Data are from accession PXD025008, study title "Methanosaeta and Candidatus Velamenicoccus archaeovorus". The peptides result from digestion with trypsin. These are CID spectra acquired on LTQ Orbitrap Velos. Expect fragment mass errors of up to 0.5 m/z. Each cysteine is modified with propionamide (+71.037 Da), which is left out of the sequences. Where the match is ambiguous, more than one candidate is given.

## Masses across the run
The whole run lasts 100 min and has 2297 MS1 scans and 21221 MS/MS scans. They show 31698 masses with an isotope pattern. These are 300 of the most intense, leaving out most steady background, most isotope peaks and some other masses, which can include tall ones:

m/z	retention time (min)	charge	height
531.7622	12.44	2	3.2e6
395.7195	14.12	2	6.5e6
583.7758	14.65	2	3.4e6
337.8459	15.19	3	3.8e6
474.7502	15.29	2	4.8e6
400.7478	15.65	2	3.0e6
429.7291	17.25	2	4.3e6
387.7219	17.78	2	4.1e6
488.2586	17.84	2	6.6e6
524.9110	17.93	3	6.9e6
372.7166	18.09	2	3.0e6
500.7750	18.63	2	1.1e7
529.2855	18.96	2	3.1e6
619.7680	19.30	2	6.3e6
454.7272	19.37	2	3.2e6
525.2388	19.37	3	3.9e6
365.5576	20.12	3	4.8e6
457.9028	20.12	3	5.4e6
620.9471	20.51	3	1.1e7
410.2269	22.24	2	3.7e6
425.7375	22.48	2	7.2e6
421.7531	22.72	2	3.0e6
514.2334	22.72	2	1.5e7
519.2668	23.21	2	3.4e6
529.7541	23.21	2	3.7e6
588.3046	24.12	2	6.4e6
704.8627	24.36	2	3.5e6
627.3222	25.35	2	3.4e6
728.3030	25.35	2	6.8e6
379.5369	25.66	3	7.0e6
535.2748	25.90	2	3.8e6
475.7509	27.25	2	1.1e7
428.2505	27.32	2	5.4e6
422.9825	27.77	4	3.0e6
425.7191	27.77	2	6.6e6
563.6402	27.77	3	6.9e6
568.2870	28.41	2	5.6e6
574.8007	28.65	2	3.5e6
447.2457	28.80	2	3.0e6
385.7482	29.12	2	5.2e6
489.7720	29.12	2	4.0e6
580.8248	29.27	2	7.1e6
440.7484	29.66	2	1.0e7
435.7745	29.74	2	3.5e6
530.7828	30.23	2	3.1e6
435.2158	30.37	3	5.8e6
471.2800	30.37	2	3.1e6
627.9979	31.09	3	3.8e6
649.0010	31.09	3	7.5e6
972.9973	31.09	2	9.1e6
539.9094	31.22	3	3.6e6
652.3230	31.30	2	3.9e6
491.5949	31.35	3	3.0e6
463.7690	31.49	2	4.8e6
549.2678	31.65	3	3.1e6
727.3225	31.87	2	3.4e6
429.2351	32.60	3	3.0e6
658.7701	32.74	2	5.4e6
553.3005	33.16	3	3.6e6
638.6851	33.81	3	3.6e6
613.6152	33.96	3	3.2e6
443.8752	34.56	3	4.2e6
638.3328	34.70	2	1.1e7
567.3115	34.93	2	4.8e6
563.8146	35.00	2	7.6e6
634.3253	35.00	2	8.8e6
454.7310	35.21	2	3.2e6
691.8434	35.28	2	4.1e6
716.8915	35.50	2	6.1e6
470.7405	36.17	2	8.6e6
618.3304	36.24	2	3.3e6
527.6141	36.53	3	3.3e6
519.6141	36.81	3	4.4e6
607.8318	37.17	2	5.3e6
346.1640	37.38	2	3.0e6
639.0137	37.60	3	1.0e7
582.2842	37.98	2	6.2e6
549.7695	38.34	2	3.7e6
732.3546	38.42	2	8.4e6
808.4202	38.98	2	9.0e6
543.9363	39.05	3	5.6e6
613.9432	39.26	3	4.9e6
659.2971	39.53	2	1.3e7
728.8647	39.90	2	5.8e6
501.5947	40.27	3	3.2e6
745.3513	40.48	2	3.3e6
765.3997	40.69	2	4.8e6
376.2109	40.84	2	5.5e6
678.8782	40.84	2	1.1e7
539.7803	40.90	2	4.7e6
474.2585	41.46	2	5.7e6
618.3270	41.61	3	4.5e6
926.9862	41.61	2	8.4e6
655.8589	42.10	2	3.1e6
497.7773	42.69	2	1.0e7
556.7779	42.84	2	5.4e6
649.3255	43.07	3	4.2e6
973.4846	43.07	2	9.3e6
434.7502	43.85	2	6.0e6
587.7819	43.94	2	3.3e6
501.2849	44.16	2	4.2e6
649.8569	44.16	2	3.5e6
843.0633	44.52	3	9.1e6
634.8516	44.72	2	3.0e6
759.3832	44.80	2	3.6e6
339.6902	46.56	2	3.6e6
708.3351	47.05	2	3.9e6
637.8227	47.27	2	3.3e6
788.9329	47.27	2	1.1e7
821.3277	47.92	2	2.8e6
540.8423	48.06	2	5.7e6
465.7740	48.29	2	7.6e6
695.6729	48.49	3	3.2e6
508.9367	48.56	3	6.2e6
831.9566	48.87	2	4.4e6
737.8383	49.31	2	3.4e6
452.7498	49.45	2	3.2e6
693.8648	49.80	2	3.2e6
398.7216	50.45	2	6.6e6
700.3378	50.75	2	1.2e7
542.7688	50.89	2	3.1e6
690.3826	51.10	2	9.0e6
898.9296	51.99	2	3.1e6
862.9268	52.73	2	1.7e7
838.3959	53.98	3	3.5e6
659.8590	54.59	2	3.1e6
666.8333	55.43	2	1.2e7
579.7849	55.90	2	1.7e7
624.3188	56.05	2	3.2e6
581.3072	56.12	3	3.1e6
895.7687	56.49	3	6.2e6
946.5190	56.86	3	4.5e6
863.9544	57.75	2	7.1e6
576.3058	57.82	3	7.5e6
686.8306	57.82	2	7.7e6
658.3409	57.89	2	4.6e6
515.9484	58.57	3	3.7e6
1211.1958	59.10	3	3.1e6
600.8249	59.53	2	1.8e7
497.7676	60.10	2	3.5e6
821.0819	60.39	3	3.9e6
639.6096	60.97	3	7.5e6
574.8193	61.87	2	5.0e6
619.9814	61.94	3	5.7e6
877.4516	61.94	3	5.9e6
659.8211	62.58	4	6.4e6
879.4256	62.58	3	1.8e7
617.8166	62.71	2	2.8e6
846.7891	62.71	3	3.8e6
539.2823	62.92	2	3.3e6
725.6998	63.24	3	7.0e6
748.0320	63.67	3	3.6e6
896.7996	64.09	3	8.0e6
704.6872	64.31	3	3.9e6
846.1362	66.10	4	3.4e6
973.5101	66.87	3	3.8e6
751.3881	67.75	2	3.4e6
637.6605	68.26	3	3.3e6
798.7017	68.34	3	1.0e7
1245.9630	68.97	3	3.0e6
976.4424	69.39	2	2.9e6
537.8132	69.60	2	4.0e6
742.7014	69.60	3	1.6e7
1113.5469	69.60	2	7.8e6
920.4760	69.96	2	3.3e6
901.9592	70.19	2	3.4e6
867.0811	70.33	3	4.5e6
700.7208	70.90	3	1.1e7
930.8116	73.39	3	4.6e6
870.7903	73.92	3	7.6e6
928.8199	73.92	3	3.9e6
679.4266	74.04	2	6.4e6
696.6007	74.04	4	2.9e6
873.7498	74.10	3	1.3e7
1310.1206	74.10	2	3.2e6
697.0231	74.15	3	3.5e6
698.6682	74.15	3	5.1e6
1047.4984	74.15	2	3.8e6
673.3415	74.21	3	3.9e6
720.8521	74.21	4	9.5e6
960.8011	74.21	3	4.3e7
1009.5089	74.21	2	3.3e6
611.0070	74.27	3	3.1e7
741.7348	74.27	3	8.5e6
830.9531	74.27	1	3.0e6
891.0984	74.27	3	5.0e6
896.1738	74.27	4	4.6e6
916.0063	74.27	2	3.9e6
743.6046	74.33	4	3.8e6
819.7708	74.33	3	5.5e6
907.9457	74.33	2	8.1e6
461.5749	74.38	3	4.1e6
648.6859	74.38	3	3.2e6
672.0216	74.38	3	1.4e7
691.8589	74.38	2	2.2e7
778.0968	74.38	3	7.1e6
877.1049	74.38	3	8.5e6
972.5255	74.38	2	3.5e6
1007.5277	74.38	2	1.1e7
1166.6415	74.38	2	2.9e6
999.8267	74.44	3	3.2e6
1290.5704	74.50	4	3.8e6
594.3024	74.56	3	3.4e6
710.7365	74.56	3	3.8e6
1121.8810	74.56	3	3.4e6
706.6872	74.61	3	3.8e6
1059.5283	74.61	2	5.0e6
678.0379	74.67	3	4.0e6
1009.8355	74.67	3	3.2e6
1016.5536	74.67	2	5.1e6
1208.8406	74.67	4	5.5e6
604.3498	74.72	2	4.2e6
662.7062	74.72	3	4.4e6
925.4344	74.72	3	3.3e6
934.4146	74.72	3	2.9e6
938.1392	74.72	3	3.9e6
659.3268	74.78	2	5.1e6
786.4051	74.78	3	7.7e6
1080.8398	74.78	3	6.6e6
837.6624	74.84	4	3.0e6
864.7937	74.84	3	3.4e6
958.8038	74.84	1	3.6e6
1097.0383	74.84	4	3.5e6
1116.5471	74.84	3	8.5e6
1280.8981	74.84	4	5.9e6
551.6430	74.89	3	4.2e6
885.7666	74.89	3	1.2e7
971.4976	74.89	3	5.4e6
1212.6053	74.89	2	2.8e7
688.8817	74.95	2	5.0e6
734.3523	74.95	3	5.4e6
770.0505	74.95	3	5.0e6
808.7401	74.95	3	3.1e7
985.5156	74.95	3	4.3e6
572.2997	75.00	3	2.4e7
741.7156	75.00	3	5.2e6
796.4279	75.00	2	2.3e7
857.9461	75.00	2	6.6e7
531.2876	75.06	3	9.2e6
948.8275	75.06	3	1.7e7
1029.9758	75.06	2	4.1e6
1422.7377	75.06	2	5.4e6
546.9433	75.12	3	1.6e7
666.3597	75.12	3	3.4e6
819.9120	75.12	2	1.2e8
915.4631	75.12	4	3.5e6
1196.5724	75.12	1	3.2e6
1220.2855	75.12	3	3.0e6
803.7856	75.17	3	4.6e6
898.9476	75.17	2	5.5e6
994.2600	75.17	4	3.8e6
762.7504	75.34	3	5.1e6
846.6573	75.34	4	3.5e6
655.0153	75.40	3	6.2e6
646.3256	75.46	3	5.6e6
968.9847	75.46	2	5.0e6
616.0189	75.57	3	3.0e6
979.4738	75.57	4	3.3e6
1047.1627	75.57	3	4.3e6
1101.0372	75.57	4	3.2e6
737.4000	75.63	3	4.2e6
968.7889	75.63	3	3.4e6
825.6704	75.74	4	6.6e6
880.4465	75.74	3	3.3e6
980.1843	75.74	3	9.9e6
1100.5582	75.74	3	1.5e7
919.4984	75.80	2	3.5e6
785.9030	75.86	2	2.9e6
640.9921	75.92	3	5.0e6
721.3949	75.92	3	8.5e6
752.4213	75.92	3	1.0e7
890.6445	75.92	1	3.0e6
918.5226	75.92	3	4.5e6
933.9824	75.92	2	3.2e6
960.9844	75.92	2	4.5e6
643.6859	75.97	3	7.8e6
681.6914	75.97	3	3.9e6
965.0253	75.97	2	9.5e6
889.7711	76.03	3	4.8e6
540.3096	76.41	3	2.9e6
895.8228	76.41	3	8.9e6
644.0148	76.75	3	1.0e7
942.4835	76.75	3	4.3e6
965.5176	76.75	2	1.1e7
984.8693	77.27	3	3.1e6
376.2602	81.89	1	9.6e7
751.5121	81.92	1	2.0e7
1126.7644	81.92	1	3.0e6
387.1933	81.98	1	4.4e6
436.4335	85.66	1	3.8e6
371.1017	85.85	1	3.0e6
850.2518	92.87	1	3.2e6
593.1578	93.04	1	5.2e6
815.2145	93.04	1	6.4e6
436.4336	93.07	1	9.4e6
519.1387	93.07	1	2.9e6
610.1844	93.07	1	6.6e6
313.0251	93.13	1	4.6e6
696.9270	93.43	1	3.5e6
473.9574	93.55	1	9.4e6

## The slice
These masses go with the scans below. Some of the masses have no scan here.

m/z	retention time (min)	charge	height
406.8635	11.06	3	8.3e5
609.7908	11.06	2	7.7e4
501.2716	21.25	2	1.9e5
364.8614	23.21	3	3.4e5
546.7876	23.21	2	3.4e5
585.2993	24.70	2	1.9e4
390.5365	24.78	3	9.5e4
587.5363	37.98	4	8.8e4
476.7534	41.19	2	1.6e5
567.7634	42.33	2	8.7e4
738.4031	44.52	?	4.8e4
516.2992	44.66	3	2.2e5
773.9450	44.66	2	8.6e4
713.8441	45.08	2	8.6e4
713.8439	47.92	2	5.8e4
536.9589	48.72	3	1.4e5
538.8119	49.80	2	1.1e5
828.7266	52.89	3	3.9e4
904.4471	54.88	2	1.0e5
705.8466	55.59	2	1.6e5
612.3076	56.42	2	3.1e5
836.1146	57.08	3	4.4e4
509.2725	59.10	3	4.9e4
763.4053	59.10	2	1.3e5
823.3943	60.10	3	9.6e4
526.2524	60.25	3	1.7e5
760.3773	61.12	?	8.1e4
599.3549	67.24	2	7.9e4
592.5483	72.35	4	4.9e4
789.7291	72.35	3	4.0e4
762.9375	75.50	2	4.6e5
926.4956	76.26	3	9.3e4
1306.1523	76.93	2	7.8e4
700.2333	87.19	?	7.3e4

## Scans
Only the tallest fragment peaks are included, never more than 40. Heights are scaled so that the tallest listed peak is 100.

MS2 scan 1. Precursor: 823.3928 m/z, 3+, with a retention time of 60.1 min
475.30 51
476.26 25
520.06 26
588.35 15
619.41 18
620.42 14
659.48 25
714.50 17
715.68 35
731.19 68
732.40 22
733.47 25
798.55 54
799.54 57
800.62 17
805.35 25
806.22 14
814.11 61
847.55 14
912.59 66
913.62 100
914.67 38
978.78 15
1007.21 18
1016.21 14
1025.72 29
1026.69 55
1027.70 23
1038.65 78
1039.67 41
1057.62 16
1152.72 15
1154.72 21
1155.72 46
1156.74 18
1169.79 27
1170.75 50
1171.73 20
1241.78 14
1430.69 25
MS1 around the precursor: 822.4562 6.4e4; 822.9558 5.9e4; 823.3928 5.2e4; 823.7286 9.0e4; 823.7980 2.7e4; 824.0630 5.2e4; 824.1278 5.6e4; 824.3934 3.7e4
Match: GQNNVQGACDMGALPVVFTGYQK (confidence 60%) or other (confidence 40%)
Fragment annotation: 520.06 [y9²⁺], 659.48 [b13²⁺], 715.68 [b14²⁺], 814.11 [b16²⁺], 978.78 [y18²⁺ or b19-H2O²⁺], 1007.21 [b20-H2O²⁺], 1016.21 [b20²⁺], 1038.65 [y9], 1039.67 [y9 13C], 1152.72 [b22-H2O²⁺], 1430.69 [b14]

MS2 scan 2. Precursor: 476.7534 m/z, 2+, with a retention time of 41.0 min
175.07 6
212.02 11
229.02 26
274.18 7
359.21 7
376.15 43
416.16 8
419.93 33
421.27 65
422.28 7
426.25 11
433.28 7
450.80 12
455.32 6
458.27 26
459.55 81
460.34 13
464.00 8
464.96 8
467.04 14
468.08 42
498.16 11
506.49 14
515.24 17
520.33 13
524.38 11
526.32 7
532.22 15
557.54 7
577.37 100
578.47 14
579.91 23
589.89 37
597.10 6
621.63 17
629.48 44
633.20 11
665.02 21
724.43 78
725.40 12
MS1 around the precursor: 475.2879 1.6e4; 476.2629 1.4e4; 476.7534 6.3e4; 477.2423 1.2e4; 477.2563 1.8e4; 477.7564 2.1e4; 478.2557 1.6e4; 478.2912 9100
Match: NNFGVFVR (confidence 99%)
Fragment annotation: 175.07 [y1], 212.02 [b2-NH3], 229.02 [b2], 274.18 [y2], 359.21 [b3-NH3], 376.15 [b3], 416.16 [b4-NH3], 419.93 [y7²⁺], 421.27 [y3], 422.28 [y3 13C], 433.28 [b4], 468.08 [p-H2O²⁺], 515.24 [b5-NH3], 520.33 [y4], 532.22 [b5], 577.37 [y5], 578.47 [y5 13C], 724.43 [y6], 725.40 [y6 13C]

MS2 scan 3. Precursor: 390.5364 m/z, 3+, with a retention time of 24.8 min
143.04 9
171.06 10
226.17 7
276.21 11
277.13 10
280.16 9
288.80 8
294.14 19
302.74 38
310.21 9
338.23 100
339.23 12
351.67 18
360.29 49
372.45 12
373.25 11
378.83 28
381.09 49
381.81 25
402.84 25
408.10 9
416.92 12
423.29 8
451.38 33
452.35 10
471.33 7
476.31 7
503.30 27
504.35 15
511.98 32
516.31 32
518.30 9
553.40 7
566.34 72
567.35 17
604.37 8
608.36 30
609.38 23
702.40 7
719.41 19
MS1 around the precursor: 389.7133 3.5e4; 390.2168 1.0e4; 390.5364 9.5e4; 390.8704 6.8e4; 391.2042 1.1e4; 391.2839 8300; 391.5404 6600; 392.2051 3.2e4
Match: FKEAQDIYR (confidence 99%)
Fragment annotation: 226.17 [y3²⁺], 276.21 [b2], 302.74 [b5²⁺], 338.23 [y2], 360.29 [b6²⁺], 416.92 [b7²⁺], 451.38 [y3], 452.35 [y3 13C], 476.31 [b4], 511.98 [y8²⁺], 566.34 [y4], 567.35 [y4 13C], 604.37 [b5], 702.40 [b6-NH3], 719.41 [b6]

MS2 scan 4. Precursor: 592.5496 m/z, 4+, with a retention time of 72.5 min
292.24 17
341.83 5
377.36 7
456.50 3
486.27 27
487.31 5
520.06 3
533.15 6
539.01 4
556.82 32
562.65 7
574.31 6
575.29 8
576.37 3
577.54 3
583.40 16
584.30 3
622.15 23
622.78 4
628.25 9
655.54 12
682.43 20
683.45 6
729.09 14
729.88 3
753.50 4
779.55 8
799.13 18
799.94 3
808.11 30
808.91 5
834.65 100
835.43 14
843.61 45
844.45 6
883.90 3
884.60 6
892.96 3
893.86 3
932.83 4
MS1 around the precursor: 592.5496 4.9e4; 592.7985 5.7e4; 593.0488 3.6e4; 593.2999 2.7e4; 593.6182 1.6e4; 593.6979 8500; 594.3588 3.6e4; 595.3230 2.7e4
Match: KEEVPVAGTFWDMMGLSDKVK (confidence 90%)
Fragment annotation: 292.24 [b5²⁺], 341.83 [b6²⁺], 377.36 [b7²⁺], 456.50 [b9²⁺], 486.27 [b4], 487.31 [b4 13C], 556.82 [y15-H2O³⁺], 583.40 [b5], 584.30 [b5 13C], 628.25 [y17³⁺], 655.54 [y11²⁺], 682.43 [b6], 683.45 [b6 13C], 729.09 [y12²⁺], 753.50 [b7], 779.55 [y13²⁺], 799.13 [y14-H2O²⁺], 808.11 [y14²⁺], 834.65 [y15-H2O²⁺], 843.61 [y15²⁺], 892.96 [y16²⁺]

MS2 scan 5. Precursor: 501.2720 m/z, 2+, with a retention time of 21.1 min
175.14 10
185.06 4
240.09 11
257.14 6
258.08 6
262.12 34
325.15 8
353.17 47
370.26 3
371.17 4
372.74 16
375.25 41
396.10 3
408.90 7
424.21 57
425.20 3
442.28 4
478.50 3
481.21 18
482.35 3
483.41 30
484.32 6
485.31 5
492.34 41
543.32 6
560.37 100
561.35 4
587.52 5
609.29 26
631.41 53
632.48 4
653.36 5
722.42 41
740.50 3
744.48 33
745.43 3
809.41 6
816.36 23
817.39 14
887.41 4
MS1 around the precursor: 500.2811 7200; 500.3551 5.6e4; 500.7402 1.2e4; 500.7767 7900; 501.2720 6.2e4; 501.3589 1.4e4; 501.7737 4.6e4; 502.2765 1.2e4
Match: EQLAGQISR (confidence 99%)
Fragment annotation: 175.14 [y1], 240.09 [b2-H2O], 258.08 [b2], 262.12 [y2], 353.17 [b3-H2O], 371.17 [b3], 372.74 [y7²⁺], 375.25 [y3], 424.21 [b4-H2O], 442.28 [b4], 481.21 [b5-H2O], 492.34 [p-H2O²⁺], 543.32 [y5-NH3], 560.37 [y5], 561.35 [y5 13C], 609.29 [b6-H2O], 631.41 [y6], 632.48 [y6 13C], 722.42 [b7-H2O], 740.50 [b7], 744.48 [y7], 745.43 [y7 13C], 809.41 [b8-H2O]

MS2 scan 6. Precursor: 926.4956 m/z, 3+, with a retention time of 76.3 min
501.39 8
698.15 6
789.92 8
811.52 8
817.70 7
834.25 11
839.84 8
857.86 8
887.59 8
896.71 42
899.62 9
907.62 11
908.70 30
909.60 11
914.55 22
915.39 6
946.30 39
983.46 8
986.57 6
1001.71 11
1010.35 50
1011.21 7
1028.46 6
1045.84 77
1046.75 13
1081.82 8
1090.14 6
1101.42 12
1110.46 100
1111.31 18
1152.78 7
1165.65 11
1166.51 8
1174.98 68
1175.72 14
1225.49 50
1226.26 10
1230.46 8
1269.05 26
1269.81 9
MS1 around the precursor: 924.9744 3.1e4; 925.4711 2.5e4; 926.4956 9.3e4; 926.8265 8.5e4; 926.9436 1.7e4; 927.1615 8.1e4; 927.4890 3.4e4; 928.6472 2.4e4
Match: LGASTEEAQVNVAIEIAHQISDALLGK (confidence 99%)
Fragment annotation: 501.39 [y5], 698.15 [y13²⁺], 789.92 [y15²⁺], 839.84 [y16²⁺ or b17-H2O²⁺], 887.59 [b9 or y17-H2O²⁺], 896.71 [y17²⁺], 908.70 [b18-H2O²⁺], 946.30 [y18²⁺], 986.57 [b10], 1010.35 [y19²⁺], 1045.84 [y20²⁺], 1081.82 [b21²⁺ or y10], 1110.46 [y21²⁺], 1152.78 [y11], 1165.65 [b23-H2O²⁺ or y22-H2O²⁺], 1174.98 [y22²⁺ or b23²⁺], 1225.49 [y23²⁺], 1269.05 [y24²⁺]

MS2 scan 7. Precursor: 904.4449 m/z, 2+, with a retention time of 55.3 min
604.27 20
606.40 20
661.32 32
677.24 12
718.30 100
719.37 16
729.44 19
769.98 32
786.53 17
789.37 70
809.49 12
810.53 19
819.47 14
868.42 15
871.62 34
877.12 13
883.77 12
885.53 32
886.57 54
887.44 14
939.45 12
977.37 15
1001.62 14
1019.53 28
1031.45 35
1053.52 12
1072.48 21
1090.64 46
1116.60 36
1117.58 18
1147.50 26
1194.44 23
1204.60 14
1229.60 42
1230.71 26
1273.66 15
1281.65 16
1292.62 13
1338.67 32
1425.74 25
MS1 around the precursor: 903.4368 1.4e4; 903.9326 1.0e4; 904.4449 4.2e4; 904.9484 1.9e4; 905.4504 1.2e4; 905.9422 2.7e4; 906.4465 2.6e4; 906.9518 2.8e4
Match: GLVLSGSYEIAGGPMGGDK (confidence 99%)
Fragment annotation: 604.27 [y6], 661.32 [y7], 718.30 [y8], 719.37 [y8 13C], 769.98 [y16²⁺], 789.37 [y9], 810.53 [y17-H2O²⁺], 819.47 [y17²⁺], 1001.62 [b10-H2O], 1019.53 [b10], 1031.45 [y11], 1072.48 [b11-H2O], 1090.64 [b11], 1147.50 [b12], 1194.44 [y12], 1204.60 [b13], 1273.66 [a14], 1281.65 [y13], 1338.67 [y14], 1425.74 [y15]

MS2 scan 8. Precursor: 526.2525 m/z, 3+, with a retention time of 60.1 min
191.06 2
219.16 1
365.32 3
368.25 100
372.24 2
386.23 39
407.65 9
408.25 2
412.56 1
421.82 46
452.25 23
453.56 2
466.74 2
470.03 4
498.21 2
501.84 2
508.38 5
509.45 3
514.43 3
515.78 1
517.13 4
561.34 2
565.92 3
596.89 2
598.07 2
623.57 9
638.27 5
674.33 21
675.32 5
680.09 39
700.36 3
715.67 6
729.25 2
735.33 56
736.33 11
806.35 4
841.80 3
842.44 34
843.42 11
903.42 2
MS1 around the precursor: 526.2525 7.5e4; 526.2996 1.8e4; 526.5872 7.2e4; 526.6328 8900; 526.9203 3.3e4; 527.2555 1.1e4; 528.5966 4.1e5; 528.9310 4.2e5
Match: FHFELPAPDFNDK (confidence 99%)
Fragment annotation: 368.25 [y6²⁺], 386.23 [b6²⁺], 421.82 [b7²⁺], 452.25 [y8²⁺], 561.34 [b4], 638.27 [y5], 674.33 [b5], 675.32 [b5 13C], 735.33 [y6], 736.33 [y6 13C], 806.35 [y7], 842.44 [b7], 843.42 [b7 13C], 903.42 [y8]

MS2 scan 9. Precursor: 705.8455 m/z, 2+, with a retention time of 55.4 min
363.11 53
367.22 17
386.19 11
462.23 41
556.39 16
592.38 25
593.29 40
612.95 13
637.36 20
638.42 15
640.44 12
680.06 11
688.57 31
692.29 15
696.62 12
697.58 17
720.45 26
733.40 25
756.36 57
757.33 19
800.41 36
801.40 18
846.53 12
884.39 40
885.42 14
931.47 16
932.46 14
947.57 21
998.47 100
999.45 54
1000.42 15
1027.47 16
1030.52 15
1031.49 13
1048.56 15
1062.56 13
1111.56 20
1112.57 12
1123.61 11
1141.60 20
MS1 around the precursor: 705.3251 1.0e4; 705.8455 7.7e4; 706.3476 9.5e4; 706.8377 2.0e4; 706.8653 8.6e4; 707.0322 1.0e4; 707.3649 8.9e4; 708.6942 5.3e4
Match: EGLINQYMVGMR (confidence 99%)
Fragment annotation: 363.11 [y3], 462.23 [y4], 556.39 [y9²⁺], 593.29 [y5], 612.95 [y10²⁺], 637.36 [b6-H2O], 756.36 [y6], 757.33 [y6 13C], 800.41 [b7-H2O], 884.39 [y7], 885.42 [y7 13C], 931.47 [b8-H2O], 998.47 [y8], 999.45 [y8 13C], 1030.52 [b9-H2O], 1048.56 [b9], 1111.56 [y9], 1112.57 [y9 13C]

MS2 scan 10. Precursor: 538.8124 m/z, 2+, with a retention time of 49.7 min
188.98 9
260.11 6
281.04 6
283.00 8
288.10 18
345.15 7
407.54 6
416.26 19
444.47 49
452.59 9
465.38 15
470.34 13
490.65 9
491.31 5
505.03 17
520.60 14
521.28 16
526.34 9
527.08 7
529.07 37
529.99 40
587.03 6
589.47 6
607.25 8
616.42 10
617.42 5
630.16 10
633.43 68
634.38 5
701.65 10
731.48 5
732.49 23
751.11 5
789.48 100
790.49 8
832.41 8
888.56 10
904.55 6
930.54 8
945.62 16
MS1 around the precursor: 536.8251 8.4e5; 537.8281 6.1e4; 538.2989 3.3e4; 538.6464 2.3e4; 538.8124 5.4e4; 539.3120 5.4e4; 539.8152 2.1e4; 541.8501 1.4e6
Match: MGVGVYPLIK (confidence 99%)
Fragment annotation: 188.98 [b2], 288.10 [b3], 345.15 [b4], 416.26 [a5], 470.34 [y4], 529.99 [p-H2O²⁺], 607.25 [b6], 616.42 [y5-NH3], 617.42 [y5-NH3 13C], 633.43 [y5], 634.38 [y5 13C], 732.49 [y6], 789.48 [y7], 790.49 [y7 13C], 888.56 [y8], 930.54 [b9], 945.62 [y9]

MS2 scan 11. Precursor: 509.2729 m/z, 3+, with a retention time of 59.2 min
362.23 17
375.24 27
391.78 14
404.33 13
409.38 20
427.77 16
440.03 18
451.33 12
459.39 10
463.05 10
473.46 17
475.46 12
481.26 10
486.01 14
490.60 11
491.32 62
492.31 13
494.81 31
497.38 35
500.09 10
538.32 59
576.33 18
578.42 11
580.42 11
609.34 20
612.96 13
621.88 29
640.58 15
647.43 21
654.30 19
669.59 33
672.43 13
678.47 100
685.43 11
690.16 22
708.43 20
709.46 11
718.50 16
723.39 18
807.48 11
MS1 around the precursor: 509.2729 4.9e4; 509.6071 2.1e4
Match: GILSSTIMNAYTVR (confidence 99%)
Fragment annotation: 375.24 [y3], 427.77 [y7²⁺], 459.39 [b9²⁺], 494.81 [b10²⁺], 538.32 [y4], 576.33 [b11²⁺], 578.42 [y10²⁺], 609.34 [y5], 621.88 [y11²⁺], 672.43 [b7], 678.47 [y12²⁺], 723.39 [y6]

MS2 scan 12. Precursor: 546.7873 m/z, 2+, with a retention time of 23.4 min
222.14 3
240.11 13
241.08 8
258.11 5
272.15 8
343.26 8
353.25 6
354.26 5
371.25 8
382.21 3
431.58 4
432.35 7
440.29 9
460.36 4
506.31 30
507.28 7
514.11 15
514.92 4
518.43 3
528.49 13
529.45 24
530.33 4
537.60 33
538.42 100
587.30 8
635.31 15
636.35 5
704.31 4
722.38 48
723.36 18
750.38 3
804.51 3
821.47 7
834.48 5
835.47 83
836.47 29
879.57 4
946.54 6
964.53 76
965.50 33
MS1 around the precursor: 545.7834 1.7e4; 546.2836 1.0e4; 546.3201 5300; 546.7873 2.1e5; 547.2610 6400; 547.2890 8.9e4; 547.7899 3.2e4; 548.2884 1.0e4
Match: KELSEYAPR (confidence 99%)
Fragment annotation: 240.11 [b2-H2O], 258.11 [b2], 272.15 [y2], 353.25 [b3-H2O], 371.25 [b3], 440.29 [b4-H2O], 506.31 [y4], 507.28 [y4 13C], 537.60 [p-H2O²⁺], 587.30 [b5], 635.31 [y5], 636.35 [y5 13C], 704.31 [y6-H2O], 722.38 [y6], 723.36 [y6 13C], 750.38 [b6], 804.51 [b7-NH3], 821.47 [b7], 835.47 [y7], 836.47 [y7 13C], 946.54 [y8-H2O], 964.53 [y8], 965.50 [y8 13C]

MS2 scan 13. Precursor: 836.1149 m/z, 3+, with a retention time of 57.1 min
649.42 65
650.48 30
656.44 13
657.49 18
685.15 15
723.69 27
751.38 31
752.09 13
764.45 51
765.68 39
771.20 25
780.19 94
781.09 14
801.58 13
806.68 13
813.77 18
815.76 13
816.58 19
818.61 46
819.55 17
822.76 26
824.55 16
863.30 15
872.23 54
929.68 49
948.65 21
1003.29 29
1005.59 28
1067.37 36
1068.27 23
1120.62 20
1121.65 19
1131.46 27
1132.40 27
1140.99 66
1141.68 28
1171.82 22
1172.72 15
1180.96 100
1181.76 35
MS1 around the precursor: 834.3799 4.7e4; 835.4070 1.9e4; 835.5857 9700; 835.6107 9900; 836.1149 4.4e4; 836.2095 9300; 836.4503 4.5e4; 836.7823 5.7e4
Match: IIGANPHIIIQSEDGIADFQQVK (confidence 99%)
Fragment annotation: 649.42 [y5], 650.48 [y5 13C], 685.15 [b13-H2O²⁺], 751.38 [b14²⁺], 764.45 [y6], 771.20 [b15-H2O²⁺], 780.19 [b15²⁺], 816.58 [b8], 872.23 [b17²⁺], 929.68 [b18²⁺ or b9], 948.65 [y8], 1003.29 [b19²⁺], 1005.59 [y9], 1067.37 [b20²⁺], 1120.62 [y10], 1140.99 [y21²⁺], 1171.82 [b22-H2O²⁺], 1180.96 [b22²⁺]

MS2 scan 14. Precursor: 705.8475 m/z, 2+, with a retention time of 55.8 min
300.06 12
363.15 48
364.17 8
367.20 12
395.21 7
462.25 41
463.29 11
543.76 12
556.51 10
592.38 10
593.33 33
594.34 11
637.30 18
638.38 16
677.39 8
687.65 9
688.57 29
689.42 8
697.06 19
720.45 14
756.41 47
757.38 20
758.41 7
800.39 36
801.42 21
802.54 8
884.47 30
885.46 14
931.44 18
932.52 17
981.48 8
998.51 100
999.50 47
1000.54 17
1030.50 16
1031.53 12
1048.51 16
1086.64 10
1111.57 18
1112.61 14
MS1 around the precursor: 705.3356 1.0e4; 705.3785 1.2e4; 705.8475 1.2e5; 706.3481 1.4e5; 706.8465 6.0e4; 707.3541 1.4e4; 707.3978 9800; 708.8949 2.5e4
The same precursor as scan 9 and at about the same time. The peaks in common include that scan's y3, y4, y5, y6, y7, y8, y9 and y9²⁺.
Match: EGLINQYMVGMR (confidence 99%)
Fragment annotation: 300.06 [b3], 363.15 [y3], 364.17 [y3 13C], 395.21 [b4-H2O], 462.25 [y4], 463.29 [y4 13C], 556.51 [y9²⁺], 593.33 [y5], 594.34 [y5 13C], 637.30 [b6-H2O], 697.06 [p-H2O²⁺], 756.41 [y6], 757.38 [y6 13C], 800.39 [b7-H2O], 884.47 [y7], 885.46 [y7 13C], 931.44 [b8-H2O], 981.48 [y8-NH3], 998.51 [y8], 999.50 [y8 13C], 1030.50 [b9-H2O], 1048.51 [b9], 1111.57 [y9], 1112.61 [y9 13C]

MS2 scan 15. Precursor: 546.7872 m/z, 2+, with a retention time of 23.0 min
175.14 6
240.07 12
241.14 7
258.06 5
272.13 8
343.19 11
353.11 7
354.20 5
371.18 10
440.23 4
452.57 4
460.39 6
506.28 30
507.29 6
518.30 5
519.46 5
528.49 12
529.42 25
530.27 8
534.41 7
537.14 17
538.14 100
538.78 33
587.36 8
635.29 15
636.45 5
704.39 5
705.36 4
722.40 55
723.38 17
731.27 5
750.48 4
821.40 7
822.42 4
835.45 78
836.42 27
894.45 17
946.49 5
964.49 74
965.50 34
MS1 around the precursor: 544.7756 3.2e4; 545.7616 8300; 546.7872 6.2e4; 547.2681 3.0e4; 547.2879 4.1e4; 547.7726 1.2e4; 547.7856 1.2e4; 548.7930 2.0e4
The same precursor as scan 12 and at about the same time. Shared peaks include scan 12's b6, b7, y2, y4, y5, y6, y7 and y8.
Match: KELSEYAPR (confidence 99%)
Fragment annotation: 175.14 [y1], 240.07 [b2-H2O], 258.06 [b2], 272.13 [y2], 343.19 [y3], 371.18 [b3], 440.23 [b4-H2O], 506.28 [y4], 507.29 [y4 13C], 538.14 [p-H2O²⁺], 587.36 [b5], 635.29 [y5], 636.45 [y5 13C], 704.39 [y6-H2O], 722.40 [y6], 723.38 [y6 13C], 750.48 [b6], 821.40 [b7], 822.42 [b7 13C], 835.45 [y7], 836.42 [y7 13C], 946.49 [y8-H2O], 964.49 [y8], 965.50 [y8 13C]

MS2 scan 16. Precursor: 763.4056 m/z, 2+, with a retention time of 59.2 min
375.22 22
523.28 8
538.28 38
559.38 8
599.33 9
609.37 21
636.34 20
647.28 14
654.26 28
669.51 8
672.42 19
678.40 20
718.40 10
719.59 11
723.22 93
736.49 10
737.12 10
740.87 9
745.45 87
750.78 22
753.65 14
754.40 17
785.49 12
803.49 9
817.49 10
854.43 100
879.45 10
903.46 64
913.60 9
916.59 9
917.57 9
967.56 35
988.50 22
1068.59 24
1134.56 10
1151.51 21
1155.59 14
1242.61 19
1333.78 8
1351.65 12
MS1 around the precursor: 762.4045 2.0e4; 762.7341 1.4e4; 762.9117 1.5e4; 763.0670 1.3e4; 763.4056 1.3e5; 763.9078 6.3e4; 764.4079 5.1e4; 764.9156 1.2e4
The same neutral mass as scan 11, at another charge and at about the same time. The peaks in common include scan 11's b7, y3, y4, y5, y6 and y12²⁺.
Match: GILSSTIMNAYTVR (confidence 99%)
Fragment annotation: 375.22 [y3], 538.28 [y4], 559.38 [b6], 609.37 [y5], 669.51 [y12-H2O²⁺], 672.42 [b7], 678.40 [y12²⁺], 723.22 [y6], 754.40 [p-H2O²⁺], 785.49 [b8-H2O], 803.49 [b8], 854.43 [y7], 917.57 [b9], 967.56 [y8], 988.50 [b10], 1068.59 [y9], 1134.56 [b11-NH3], 1151.51 [b11], 1155.59 [y10], 1242.61 [y11], 1333.78 [b13-H2O], 1351.65 [b13]

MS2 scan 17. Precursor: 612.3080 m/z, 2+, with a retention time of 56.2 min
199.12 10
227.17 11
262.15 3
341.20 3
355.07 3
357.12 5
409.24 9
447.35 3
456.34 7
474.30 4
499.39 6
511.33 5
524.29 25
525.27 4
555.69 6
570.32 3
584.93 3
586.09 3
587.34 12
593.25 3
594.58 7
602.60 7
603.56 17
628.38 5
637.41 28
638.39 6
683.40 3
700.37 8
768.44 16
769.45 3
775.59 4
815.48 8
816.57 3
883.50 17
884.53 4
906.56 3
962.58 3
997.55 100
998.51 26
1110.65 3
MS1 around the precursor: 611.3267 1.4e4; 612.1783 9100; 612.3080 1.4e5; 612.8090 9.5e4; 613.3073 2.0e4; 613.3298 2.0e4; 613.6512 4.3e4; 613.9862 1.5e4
Match: IINDMLDFSR (confidence 99%)
Fragment annotation: 199.12 [a2], 227.17 [b2], 262.15 [y2], 341.20 [b3], 409.24 [y3], 456.34 [b4], 499.39 [y8²⁺], 524.29 [y4], 525.27 [y4 13C], 570.32 [b5-NH3], 587.34 [b5], 603.56 [p-H2O²⁺], 637.41 [y5], 638.39 [y5 13C], 683.40 [b6-NH3], 700.37 [b6], 768.44 [y6], 769.45 [y6 13C], 815.48 [b7], 816.57 [b7 13C], 883.50 [y7], 884.53 [y7 13C], 962.58 [b8], 997.55 [y8], 998.51 [y8 13C], 1110.65 [y9]

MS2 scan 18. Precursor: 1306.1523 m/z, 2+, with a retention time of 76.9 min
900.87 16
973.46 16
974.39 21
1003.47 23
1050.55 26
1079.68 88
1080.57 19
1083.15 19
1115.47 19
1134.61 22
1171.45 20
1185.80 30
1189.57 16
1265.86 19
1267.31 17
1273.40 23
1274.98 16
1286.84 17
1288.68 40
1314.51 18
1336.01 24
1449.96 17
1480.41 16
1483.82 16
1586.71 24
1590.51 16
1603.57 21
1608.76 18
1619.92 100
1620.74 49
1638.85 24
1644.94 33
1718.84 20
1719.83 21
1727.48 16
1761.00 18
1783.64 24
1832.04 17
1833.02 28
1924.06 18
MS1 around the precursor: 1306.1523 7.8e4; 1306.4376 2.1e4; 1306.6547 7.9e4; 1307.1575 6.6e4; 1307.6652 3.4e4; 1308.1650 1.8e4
Match: ASMYDLVLVGEEGLMSEVIGISGNK (confidence 90%)
Fragment annotation: 1003.47 [y10], 1134.61 [y11], 1608.76 [b15], 1619.92 [y16], 1620.74 [y16 13C], 1718.84 [y17], 1719.83 [y17 13C], 1832.04 [y18]

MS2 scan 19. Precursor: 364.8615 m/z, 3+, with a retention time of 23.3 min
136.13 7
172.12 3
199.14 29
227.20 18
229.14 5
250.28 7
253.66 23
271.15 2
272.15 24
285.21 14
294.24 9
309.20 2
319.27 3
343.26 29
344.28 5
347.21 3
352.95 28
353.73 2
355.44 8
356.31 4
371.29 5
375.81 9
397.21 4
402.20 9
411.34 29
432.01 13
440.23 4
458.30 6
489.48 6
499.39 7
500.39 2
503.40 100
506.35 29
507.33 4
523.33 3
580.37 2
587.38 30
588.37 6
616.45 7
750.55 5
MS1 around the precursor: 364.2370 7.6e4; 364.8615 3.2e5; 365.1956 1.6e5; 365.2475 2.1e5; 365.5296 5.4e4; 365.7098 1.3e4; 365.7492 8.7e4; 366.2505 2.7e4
The same neutral mass as scan 12, in a different charge state and at about the same time. Shared peaks include scan 12's b3, b5, b6, y2 and y4.
Match: KELSEYAPR (confidence 99%)
Fragment annotation: 136.13 [immonium Y], 172.12 [y3²⁺], 253.66 [y4²⁺], 272.15 [y2], 285.21 [b5-H2O²⁺], 294.24 [b5²⁺], 343.26 [y3], 352.95 [y6-H2O²⁺], 371.29 [b3], 375.81 [b6²⁺], 402.20 [b7-H2O²⁺], 411.34 [b7²⁺], 458.30 [b4], 506.35 [y4], 507.33 [y4 13C], 587.38 [b5], 588.37 [b5 13C], 750.55 [b6]

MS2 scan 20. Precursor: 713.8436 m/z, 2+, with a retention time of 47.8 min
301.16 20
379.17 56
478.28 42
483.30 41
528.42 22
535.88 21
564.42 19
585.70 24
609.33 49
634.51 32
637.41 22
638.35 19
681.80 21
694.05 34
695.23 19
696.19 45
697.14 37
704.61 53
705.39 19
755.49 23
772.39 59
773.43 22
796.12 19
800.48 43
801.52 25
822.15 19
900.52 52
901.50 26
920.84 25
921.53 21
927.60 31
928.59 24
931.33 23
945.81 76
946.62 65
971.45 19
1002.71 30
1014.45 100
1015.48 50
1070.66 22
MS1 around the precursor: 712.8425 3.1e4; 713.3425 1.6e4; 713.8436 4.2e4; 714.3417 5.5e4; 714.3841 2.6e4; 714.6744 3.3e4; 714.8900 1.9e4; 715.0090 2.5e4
Relative to scan 14, the neutral mass is about 15.99 Da heavier. Moved by the same mass: scan 14's y3 to 379.17, y4 to 478.28, y5 to 609.33, y6 to 772.39, y7 to 900.52.
Match: EGLINQYMVGM(ox)R (confidence 99%)
Fragment annotation: 379.17 [y3], 478.28 [y4], 564.42 [y9²⁺], 609.33 [y5], 637.41 [b6-H2O], 704.61 [p-H2O²⁺], 772.39 [y6], 773.43 [y6 13C], 900.52 [y7], 901.50 [y7 13C], 921.53 [a8], 1014.45 [y8], 1015.48 [y8 13C]

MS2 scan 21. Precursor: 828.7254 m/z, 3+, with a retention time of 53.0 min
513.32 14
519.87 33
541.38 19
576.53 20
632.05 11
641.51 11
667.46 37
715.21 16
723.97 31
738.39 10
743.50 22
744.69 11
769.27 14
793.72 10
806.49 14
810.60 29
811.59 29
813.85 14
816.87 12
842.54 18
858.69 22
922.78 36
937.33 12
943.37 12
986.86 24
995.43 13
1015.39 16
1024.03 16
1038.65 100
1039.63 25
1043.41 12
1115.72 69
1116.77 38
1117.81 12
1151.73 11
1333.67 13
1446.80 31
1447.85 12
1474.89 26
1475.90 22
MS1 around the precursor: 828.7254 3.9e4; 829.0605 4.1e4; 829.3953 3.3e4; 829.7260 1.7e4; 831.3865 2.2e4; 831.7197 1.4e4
Match: GQNNVQGACDM(ox)GALPVVFTGYQK (confidence 90%)
Fragment annotation: 513.32 [b5], 519.87 [y9²⁺], 576.53 [y10²⁺], 641.51 [b6], 667.46 [b13²⁺], 723.97 [b14²⁺], 743.50 [y6], 744.69 [y6 13C], 842.54 [y7], 858.69 [y15²⁺], 922.78 [y17²⁺], 943.37 [b9], 986.86 [y18²⁺ or b19-H2O²⁺], 995.43 [b19²⁺], 1024.03 [b20²⁺], 1038.65 [y9], 1039.63 [y9 13C], 1151.73 [y10], 1333.67 [b13], 1446.80 [b14], 1447.85 [b14 13C]

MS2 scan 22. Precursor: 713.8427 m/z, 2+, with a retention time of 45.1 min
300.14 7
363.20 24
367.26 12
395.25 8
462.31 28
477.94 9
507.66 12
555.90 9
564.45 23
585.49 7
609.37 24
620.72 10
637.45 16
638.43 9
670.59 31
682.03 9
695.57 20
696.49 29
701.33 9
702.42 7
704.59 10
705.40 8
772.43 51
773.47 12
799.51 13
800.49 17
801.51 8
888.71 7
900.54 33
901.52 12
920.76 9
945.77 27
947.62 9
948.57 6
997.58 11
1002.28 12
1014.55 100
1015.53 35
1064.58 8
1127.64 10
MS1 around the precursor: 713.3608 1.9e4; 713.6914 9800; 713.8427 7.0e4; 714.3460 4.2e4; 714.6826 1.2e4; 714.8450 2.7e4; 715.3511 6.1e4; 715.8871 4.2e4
Same precursor as scan 20, but 3 min earlier. A modification may sit on another residue here, which would move the fragments between the two sites. Recurring here: scan 20's y5, y6, y7, y8 and y9²⁺.
Match: EGLINQYM(ox)VGMR (confidence 99%)
Fragment annotation: 300.14 [b3], 363.20 [y3], 395.25 [b4-H2O], 462.31 [y4], 564.45 [y9²⁺], 609.37 [y5], 637.45 [b6-H2O], 772.43 [y6], 773.47 [y6 13C], 800.49 [b7-H2O], 801.51 [b7-H2O 13C], 900.54 [y7], 901.52 [y7 13C], 997.58 [y8-NH3], 1014.55 [y8], 1015.53 [y8 13C], 1064.58 [b9], 1127.64 [y9]

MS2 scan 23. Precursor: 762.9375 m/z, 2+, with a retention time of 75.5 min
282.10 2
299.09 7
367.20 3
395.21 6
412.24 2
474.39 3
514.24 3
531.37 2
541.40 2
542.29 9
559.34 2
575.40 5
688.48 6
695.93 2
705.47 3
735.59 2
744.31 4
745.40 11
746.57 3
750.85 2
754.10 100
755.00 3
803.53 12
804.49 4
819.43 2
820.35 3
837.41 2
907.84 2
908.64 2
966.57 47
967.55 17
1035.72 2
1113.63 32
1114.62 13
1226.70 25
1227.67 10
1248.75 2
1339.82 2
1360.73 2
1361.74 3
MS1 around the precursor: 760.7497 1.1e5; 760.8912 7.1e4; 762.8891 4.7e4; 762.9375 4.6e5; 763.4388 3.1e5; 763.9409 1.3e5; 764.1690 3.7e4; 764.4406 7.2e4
Match: QGILFYDITTLLK (confidence 99%)
Fragment annotation: 282.10 [b3-NH3], 299.09 [b3], 395.21 [b4-NH3], 412.24 [b4], 474.39 [y4], 531.37 [a5], 541.40 [b5-H2O], 542.29 [b5-NH3], 559.34 [b5], 575.40 [y5], 688.48 [y6], 705.47 [b6-NH3], 754.10 [p-H2O²⁺], 803.53 [y7], 804.49 [y7 13C], 819.43 [b7-H2O], 820.35 [b7-NH3], 837.41 [b7], 966.57 [y8], 967.55 [y8 13C], 1113.63 [y9], 1114.62 [y9 13C], 1226.70 [y10], 1227.67 [y10 13C], 1248.75 [b11-NH3], 1339.82 [y11], 1360.73 [b12-H2O], 1361.74 [b12-NH3]

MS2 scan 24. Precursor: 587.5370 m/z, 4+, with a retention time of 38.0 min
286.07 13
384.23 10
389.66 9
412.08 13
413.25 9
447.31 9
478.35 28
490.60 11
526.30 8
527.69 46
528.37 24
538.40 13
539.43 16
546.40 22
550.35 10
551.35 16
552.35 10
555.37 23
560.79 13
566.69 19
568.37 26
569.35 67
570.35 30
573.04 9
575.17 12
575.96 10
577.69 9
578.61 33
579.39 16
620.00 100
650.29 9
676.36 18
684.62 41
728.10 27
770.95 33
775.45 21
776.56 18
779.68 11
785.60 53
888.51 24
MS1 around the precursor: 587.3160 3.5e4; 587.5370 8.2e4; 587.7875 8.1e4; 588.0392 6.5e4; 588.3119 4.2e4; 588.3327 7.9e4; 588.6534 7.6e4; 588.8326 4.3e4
Match: GYRDSAQDSEAIVSINHEVTR (confidence 90%)
Fragment annotation: 389.66 [b7²⁺], 447.31 [b8²⁺], 478.35 [y8²⁺], 527.69 [y9²⁺], 546.40 [b10-H2O²⁺], 555.37 [b10²⁺], 620.00 [y11²⁺], 650.29 [b6], 684.62 [y12²⁺], 728.10 [y13²⁺], 785.60 [y14²⁺]

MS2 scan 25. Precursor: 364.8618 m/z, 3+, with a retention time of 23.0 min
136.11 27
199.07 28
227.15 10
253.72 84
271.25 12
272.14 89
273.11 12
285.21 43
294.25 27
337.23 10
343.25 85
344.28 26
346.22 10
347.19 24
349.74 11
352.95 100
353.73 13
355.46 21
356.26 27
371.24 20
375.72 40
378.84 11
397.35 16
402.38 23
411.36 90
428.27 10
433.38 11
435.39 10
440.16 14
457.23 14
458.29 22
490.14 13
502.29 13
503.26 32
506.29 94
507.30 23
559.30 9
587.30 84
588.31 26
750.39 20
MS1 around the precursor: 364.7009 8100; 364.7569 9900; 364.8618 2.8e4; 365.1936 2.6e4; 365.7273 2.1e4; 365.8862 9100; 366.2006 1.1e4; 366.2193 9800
The same precursor as scan 19 and at about the same time. Recurring here: scan 19's b5²⁺, b6, b6²⁺, b7²⁺, y2, y3, y4 and y4²⁺.
Match: KELSEYAPR (confidence 99%)
Fragment annotation: 136.11 [immonium Y], 253.72 [y4²⁺], 272.14 [y2], 285.21 [b5-H2O²⁺], 294.25 [b5²⁺], 343.25 [y3], 371.24 [b3], 375.72 [b6²⁺], 402.38 [b7-H2O²⁺], 411.36 [b7²⁺], 458.29 [b4], 506.29 [y4], 507.30 [y4 13C], 587.30 [b5], 588.31 [b5 13C], 750.39 [b6]

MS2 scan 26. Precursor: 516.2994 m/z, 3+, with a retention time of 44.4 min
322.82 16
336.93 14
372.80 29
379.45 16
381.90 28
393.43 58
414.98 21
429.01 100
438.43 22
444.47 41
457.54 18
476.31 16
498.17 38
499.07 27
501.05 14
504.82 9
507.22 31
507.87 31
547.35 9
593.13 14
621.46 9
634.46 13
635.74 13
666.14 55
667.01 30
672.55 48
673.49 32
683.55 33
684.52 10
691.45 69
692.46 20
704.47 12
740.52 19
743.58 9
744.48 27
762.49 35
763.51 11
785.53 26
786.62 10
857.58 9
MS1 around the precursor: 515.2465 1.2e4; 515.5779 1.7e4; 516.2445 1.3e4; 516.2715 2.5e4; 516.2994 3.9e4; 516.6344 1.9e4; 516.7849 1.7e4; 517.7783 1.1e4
Match: GKLYPIIAGSALTDK (confidence 99%)
Fragment annotation: 336.93 [b6²⁺], 381.90 [y8²⁺], 393.43 [b7²⁺], 429.01 [b8²⁺], 438.43 [y9²⁺], 457.54 [b9²⁺], 476.31 [y4], 501.05 [b10²⁺], 547.35 [y5], 593.13 [b12²⁺], 634.46 [y6], 672.55 [b6], 691.45 [y7], 692.46 [y7 13C], 744.48 [y8-H2O], 762.49 [y8], 763.51 [y8 13C], 785.53 [b7], 786.62 [b7 13C], 857.58 [y9-H2O]

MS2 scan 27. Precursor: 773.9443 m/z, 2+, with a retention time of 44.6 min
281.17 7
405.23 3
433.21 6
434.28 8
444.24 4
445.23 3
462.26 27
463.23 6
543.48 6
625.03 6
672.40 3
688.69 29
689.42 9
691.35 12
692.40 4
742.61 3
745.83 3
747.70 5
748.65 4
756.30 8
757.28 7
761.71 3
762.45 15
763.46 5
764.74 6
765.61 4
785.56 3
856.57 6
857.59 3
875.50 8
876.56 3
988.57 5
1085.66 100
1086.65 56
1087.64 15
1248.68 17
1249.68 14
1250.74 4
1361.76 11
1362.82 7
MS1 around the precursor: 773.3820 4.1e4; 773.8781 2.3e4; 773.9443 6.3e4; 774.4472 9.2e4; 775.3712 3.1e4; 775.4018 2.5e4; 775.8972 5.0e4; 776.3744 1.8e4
Same neutral mass as scan 26, in a different charge state and at about the same time. Recurring here: scan 26's b6, b7, y7 and y8.
Match: GKLYPIIAGSALTDK (confidence 99%)
Fragment annotation: 281.17 [b3-H2O], 434.28 [a4], 444.24 [b4-H2O], 462.26 [b4], 463.23 [b4 13C], 543.48 [y11²⁺], 625.03 [y12²⁺], 672.40 [b6], 691.35 [y7], 692.40 [y7 13C], 762.45 [y8], 763.46 [y8 13C], 785.56 [b7], 856.57 [b8], 875.50 [y9], 876.56 [y9 13C], 988.57 [y10], 1085.66 [y11], 1086.65 [y11 13C], 1248.68 [y12], 1249.68 [y12 13C], 1361.76 [y13], 1362.82 [y13 13C]

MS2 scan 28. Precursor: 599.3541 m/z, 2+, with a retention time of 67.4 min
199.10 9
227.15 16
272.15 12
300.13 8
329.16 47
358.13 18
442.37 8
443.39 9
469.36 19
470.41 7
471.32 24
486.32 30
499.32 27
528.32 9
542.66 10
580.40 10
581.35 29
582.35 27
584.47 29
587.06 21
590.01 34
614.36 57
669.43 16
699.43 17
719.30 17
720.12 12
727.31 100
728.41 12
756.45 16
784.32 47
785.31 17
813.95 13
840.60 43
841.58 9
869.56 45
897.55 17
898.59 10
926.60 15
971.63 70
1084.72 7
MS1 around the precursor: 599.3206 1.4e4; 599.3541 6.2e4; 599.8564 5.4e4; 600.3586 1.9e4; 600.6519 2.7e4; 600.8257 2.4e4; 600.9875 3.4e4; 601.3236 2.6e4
Match: ILMLLDGIGPR (confidence 99%)
Fragment annotation: 199.10 [a2], 227.15 [b2], 272.15 [y2], 329.16 [y3], 358.13 [b3], 442.37 [y4], 443.39 [a4], 471.32 [b4], 486.32 [y9²⁺], 499.32 [y5], 584.47 [b5], 590.01 [p-H2O²⁺], 614.36 [y6], 699.43 [b6], 727.31 [y7], 728.41 [y7 13C], 756.45 [b7], 840.60 [y8], 841.58 [y8 13C], 869.56 [b8], 926.60 [b9], 971.63 [y9], 1084.72 [y10]

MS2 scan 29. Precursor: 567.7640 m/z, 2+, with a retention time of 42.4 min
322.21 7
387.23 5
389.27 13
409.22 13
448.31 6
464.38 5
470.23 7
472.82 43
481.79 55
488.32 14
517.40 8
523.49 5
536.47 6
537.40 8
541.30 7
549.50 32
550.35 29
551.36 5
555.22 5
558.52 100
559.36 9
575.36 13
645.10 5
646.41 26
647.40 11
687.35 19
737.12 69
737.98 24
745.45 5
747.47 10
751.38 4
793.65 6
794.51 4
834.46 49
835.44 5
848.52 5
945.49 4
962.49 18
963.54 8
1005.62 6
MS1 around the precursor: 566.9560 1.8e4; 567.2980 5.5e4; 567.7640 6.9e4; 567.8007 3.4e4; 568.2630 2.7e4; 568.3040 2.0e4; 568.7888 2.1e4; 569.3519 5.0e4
Match: TAQFDYSFR (confidence 99%)
Fragment annotation: 322.21 [y2], 409.22 [y3], 448.31 [b4], 472.82 [y7-H2O²⁺], 481.79 [y7²⁺], 517.40 [y8²⁺], 555.22 [y4-NH3], 558.52 [p-H2O²⁺], 687.35 [y5], 834.46 [y6], 835.44 [y6 13C], 945.49 [y7-NH3], 962.49 [y7], 963.54 [y7 13C]

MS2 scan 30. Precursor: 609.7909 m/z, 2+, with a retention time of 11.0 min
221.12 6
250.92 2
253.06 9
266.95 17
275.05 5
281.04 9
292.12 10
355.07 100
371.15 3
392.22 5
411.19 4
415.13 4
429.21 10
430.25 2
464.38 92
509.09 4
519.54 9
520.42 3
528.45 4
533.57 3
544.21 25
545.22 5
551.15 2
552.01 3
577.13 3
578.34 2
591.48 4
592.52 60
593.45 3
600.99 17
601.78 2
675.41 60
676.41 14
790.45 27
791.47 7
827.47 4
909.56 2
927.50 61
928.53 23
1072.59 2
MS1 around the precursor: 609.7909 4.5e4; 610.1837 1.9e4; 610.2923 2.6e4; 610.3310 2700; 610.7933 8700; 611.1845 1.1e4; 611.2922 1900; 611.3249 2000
Match: YQHDPSVSASK (confidence 99%)
Fragment annotation: 275.05 [b2-NH3], 292.12 [b2], 392.22 [y4], 411.19 [b3-H2O], 429.21 [b3], 430.25 [b3 13C], 464.38 [y9²⁺], 519.54 [y10-H2O²⁺], 544.21 [b4], 545.22 [b4 13C], 600.99 [p-H2O²⁺], 675.41 [y7], 676.41 [y7 13C], 790.45 [y8], 791.47 [y8 13C], 827.47 [b7], 909.56 [y9-H2O], 927.50 [y9], 928.53 [y9 13C], 1072.59 [b10]

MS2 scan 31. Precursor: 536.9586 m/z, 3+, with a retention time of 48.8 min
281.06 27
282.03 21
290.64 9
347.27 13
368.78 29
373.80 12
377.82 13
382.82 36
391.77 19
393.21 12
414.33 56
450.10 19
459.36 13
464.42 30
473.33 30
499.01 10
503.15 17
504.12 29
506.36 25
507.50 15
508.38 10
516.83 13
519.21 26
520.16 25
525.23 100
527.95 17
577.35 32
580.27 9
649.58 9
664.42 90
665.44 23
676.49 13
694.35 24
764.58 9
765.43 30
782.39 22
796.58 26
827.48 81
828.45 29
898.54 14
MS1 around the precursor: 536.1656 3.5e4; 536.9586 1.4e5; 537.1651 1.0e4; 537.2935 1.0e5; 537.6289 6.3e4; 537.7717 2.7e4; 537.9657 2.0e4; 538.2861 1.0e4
Match: QEKPDLAYSAIVFK (confidence 99%)
Fragment annotation: 382.82 [b7-H2O²⁺], 391.77 [b7²⁺], 393.21 [y3], 414.33 [y7²⁺], 450.10 [y8²⁺], 464.42 [b8-H2O²⁺], 473.33 [b8²⁺], 506.36 [y4], 516.83 [b9²⁺], 577.35 [y5], 580.27 [b5-H2O], 649.58 [b12-H2O²⁺], 664.42 [y6], 665.44 [y6 13C], 676.49 [y12²⁺], 694.35 [b6-NH3], 782.39 [b7], 827.48 [y7], 828.45 [y7 13C], 898.54 [y8]

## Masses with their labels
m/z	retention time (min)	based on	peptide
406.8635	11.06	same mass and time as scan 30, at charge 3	YQHDPSVSASK
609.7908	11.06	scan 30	YQHDPSVSASK
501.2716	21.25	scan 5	EQLAGQISR
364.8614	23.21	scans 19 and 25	KELSEYAPR
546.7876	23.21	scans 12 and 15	KELSEYAPR
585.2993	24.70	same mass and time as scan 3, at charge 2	FKEAQDIYR
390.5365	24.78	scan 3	FKEAQDIYR
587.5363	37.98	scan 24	GYRDSAQDSEAIVSINHEVTR
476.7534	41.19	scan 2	NNFGVFVR
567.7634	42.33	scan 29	TAQFDYSFR
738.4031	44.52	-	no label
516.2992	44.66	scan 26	GKLYPIIAGSALTDK
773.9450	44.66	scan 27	GKLYPIIAGSALTDK
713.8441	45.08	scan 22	EGLINQYM(ox)VGMR
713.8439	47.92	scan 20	EGLINQYMVGM(ox)R
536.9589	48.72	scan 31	QEKPDLAYSAIVFK
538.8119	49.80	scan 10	MGVGVYPLIK
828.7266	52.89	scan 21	GQNNVQGACDM(ox)GALPVVFTGYQK
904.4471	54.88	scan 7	GLVLSGSYEIAGGPMGGDK
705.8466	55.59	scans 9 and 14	EGLINQYMVGMR
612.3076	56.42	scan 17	IINDMLDFSR
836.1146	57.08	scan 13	IIGANPHIIIQSEDGIADFQQVK
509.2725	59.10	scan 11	GILSSTIMNAYTVR
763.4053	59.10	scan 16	GILSSTIMNAYTVR
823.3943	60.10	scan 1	GQNNVQGACDMGALPVVFTGYQK (uncertain)
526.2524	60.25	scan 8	FHFELPAPDFNDK
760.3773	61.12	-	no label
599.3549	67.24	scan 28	ILMLLDGIGPR
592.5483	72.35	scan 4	KEEVPVAGTFWDMMGLSDKVK
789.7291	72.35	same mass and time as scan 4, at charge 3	KEEVPVAGTFWDMMGLSDKVK
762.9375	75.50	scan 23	QGILFYDITTLLK
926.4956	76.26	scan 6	LGASTEEAQVNVAIEIAHQISDALLGK
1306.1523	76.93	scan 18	ASMYDLVLVGEEGLMSEVIGISGNK
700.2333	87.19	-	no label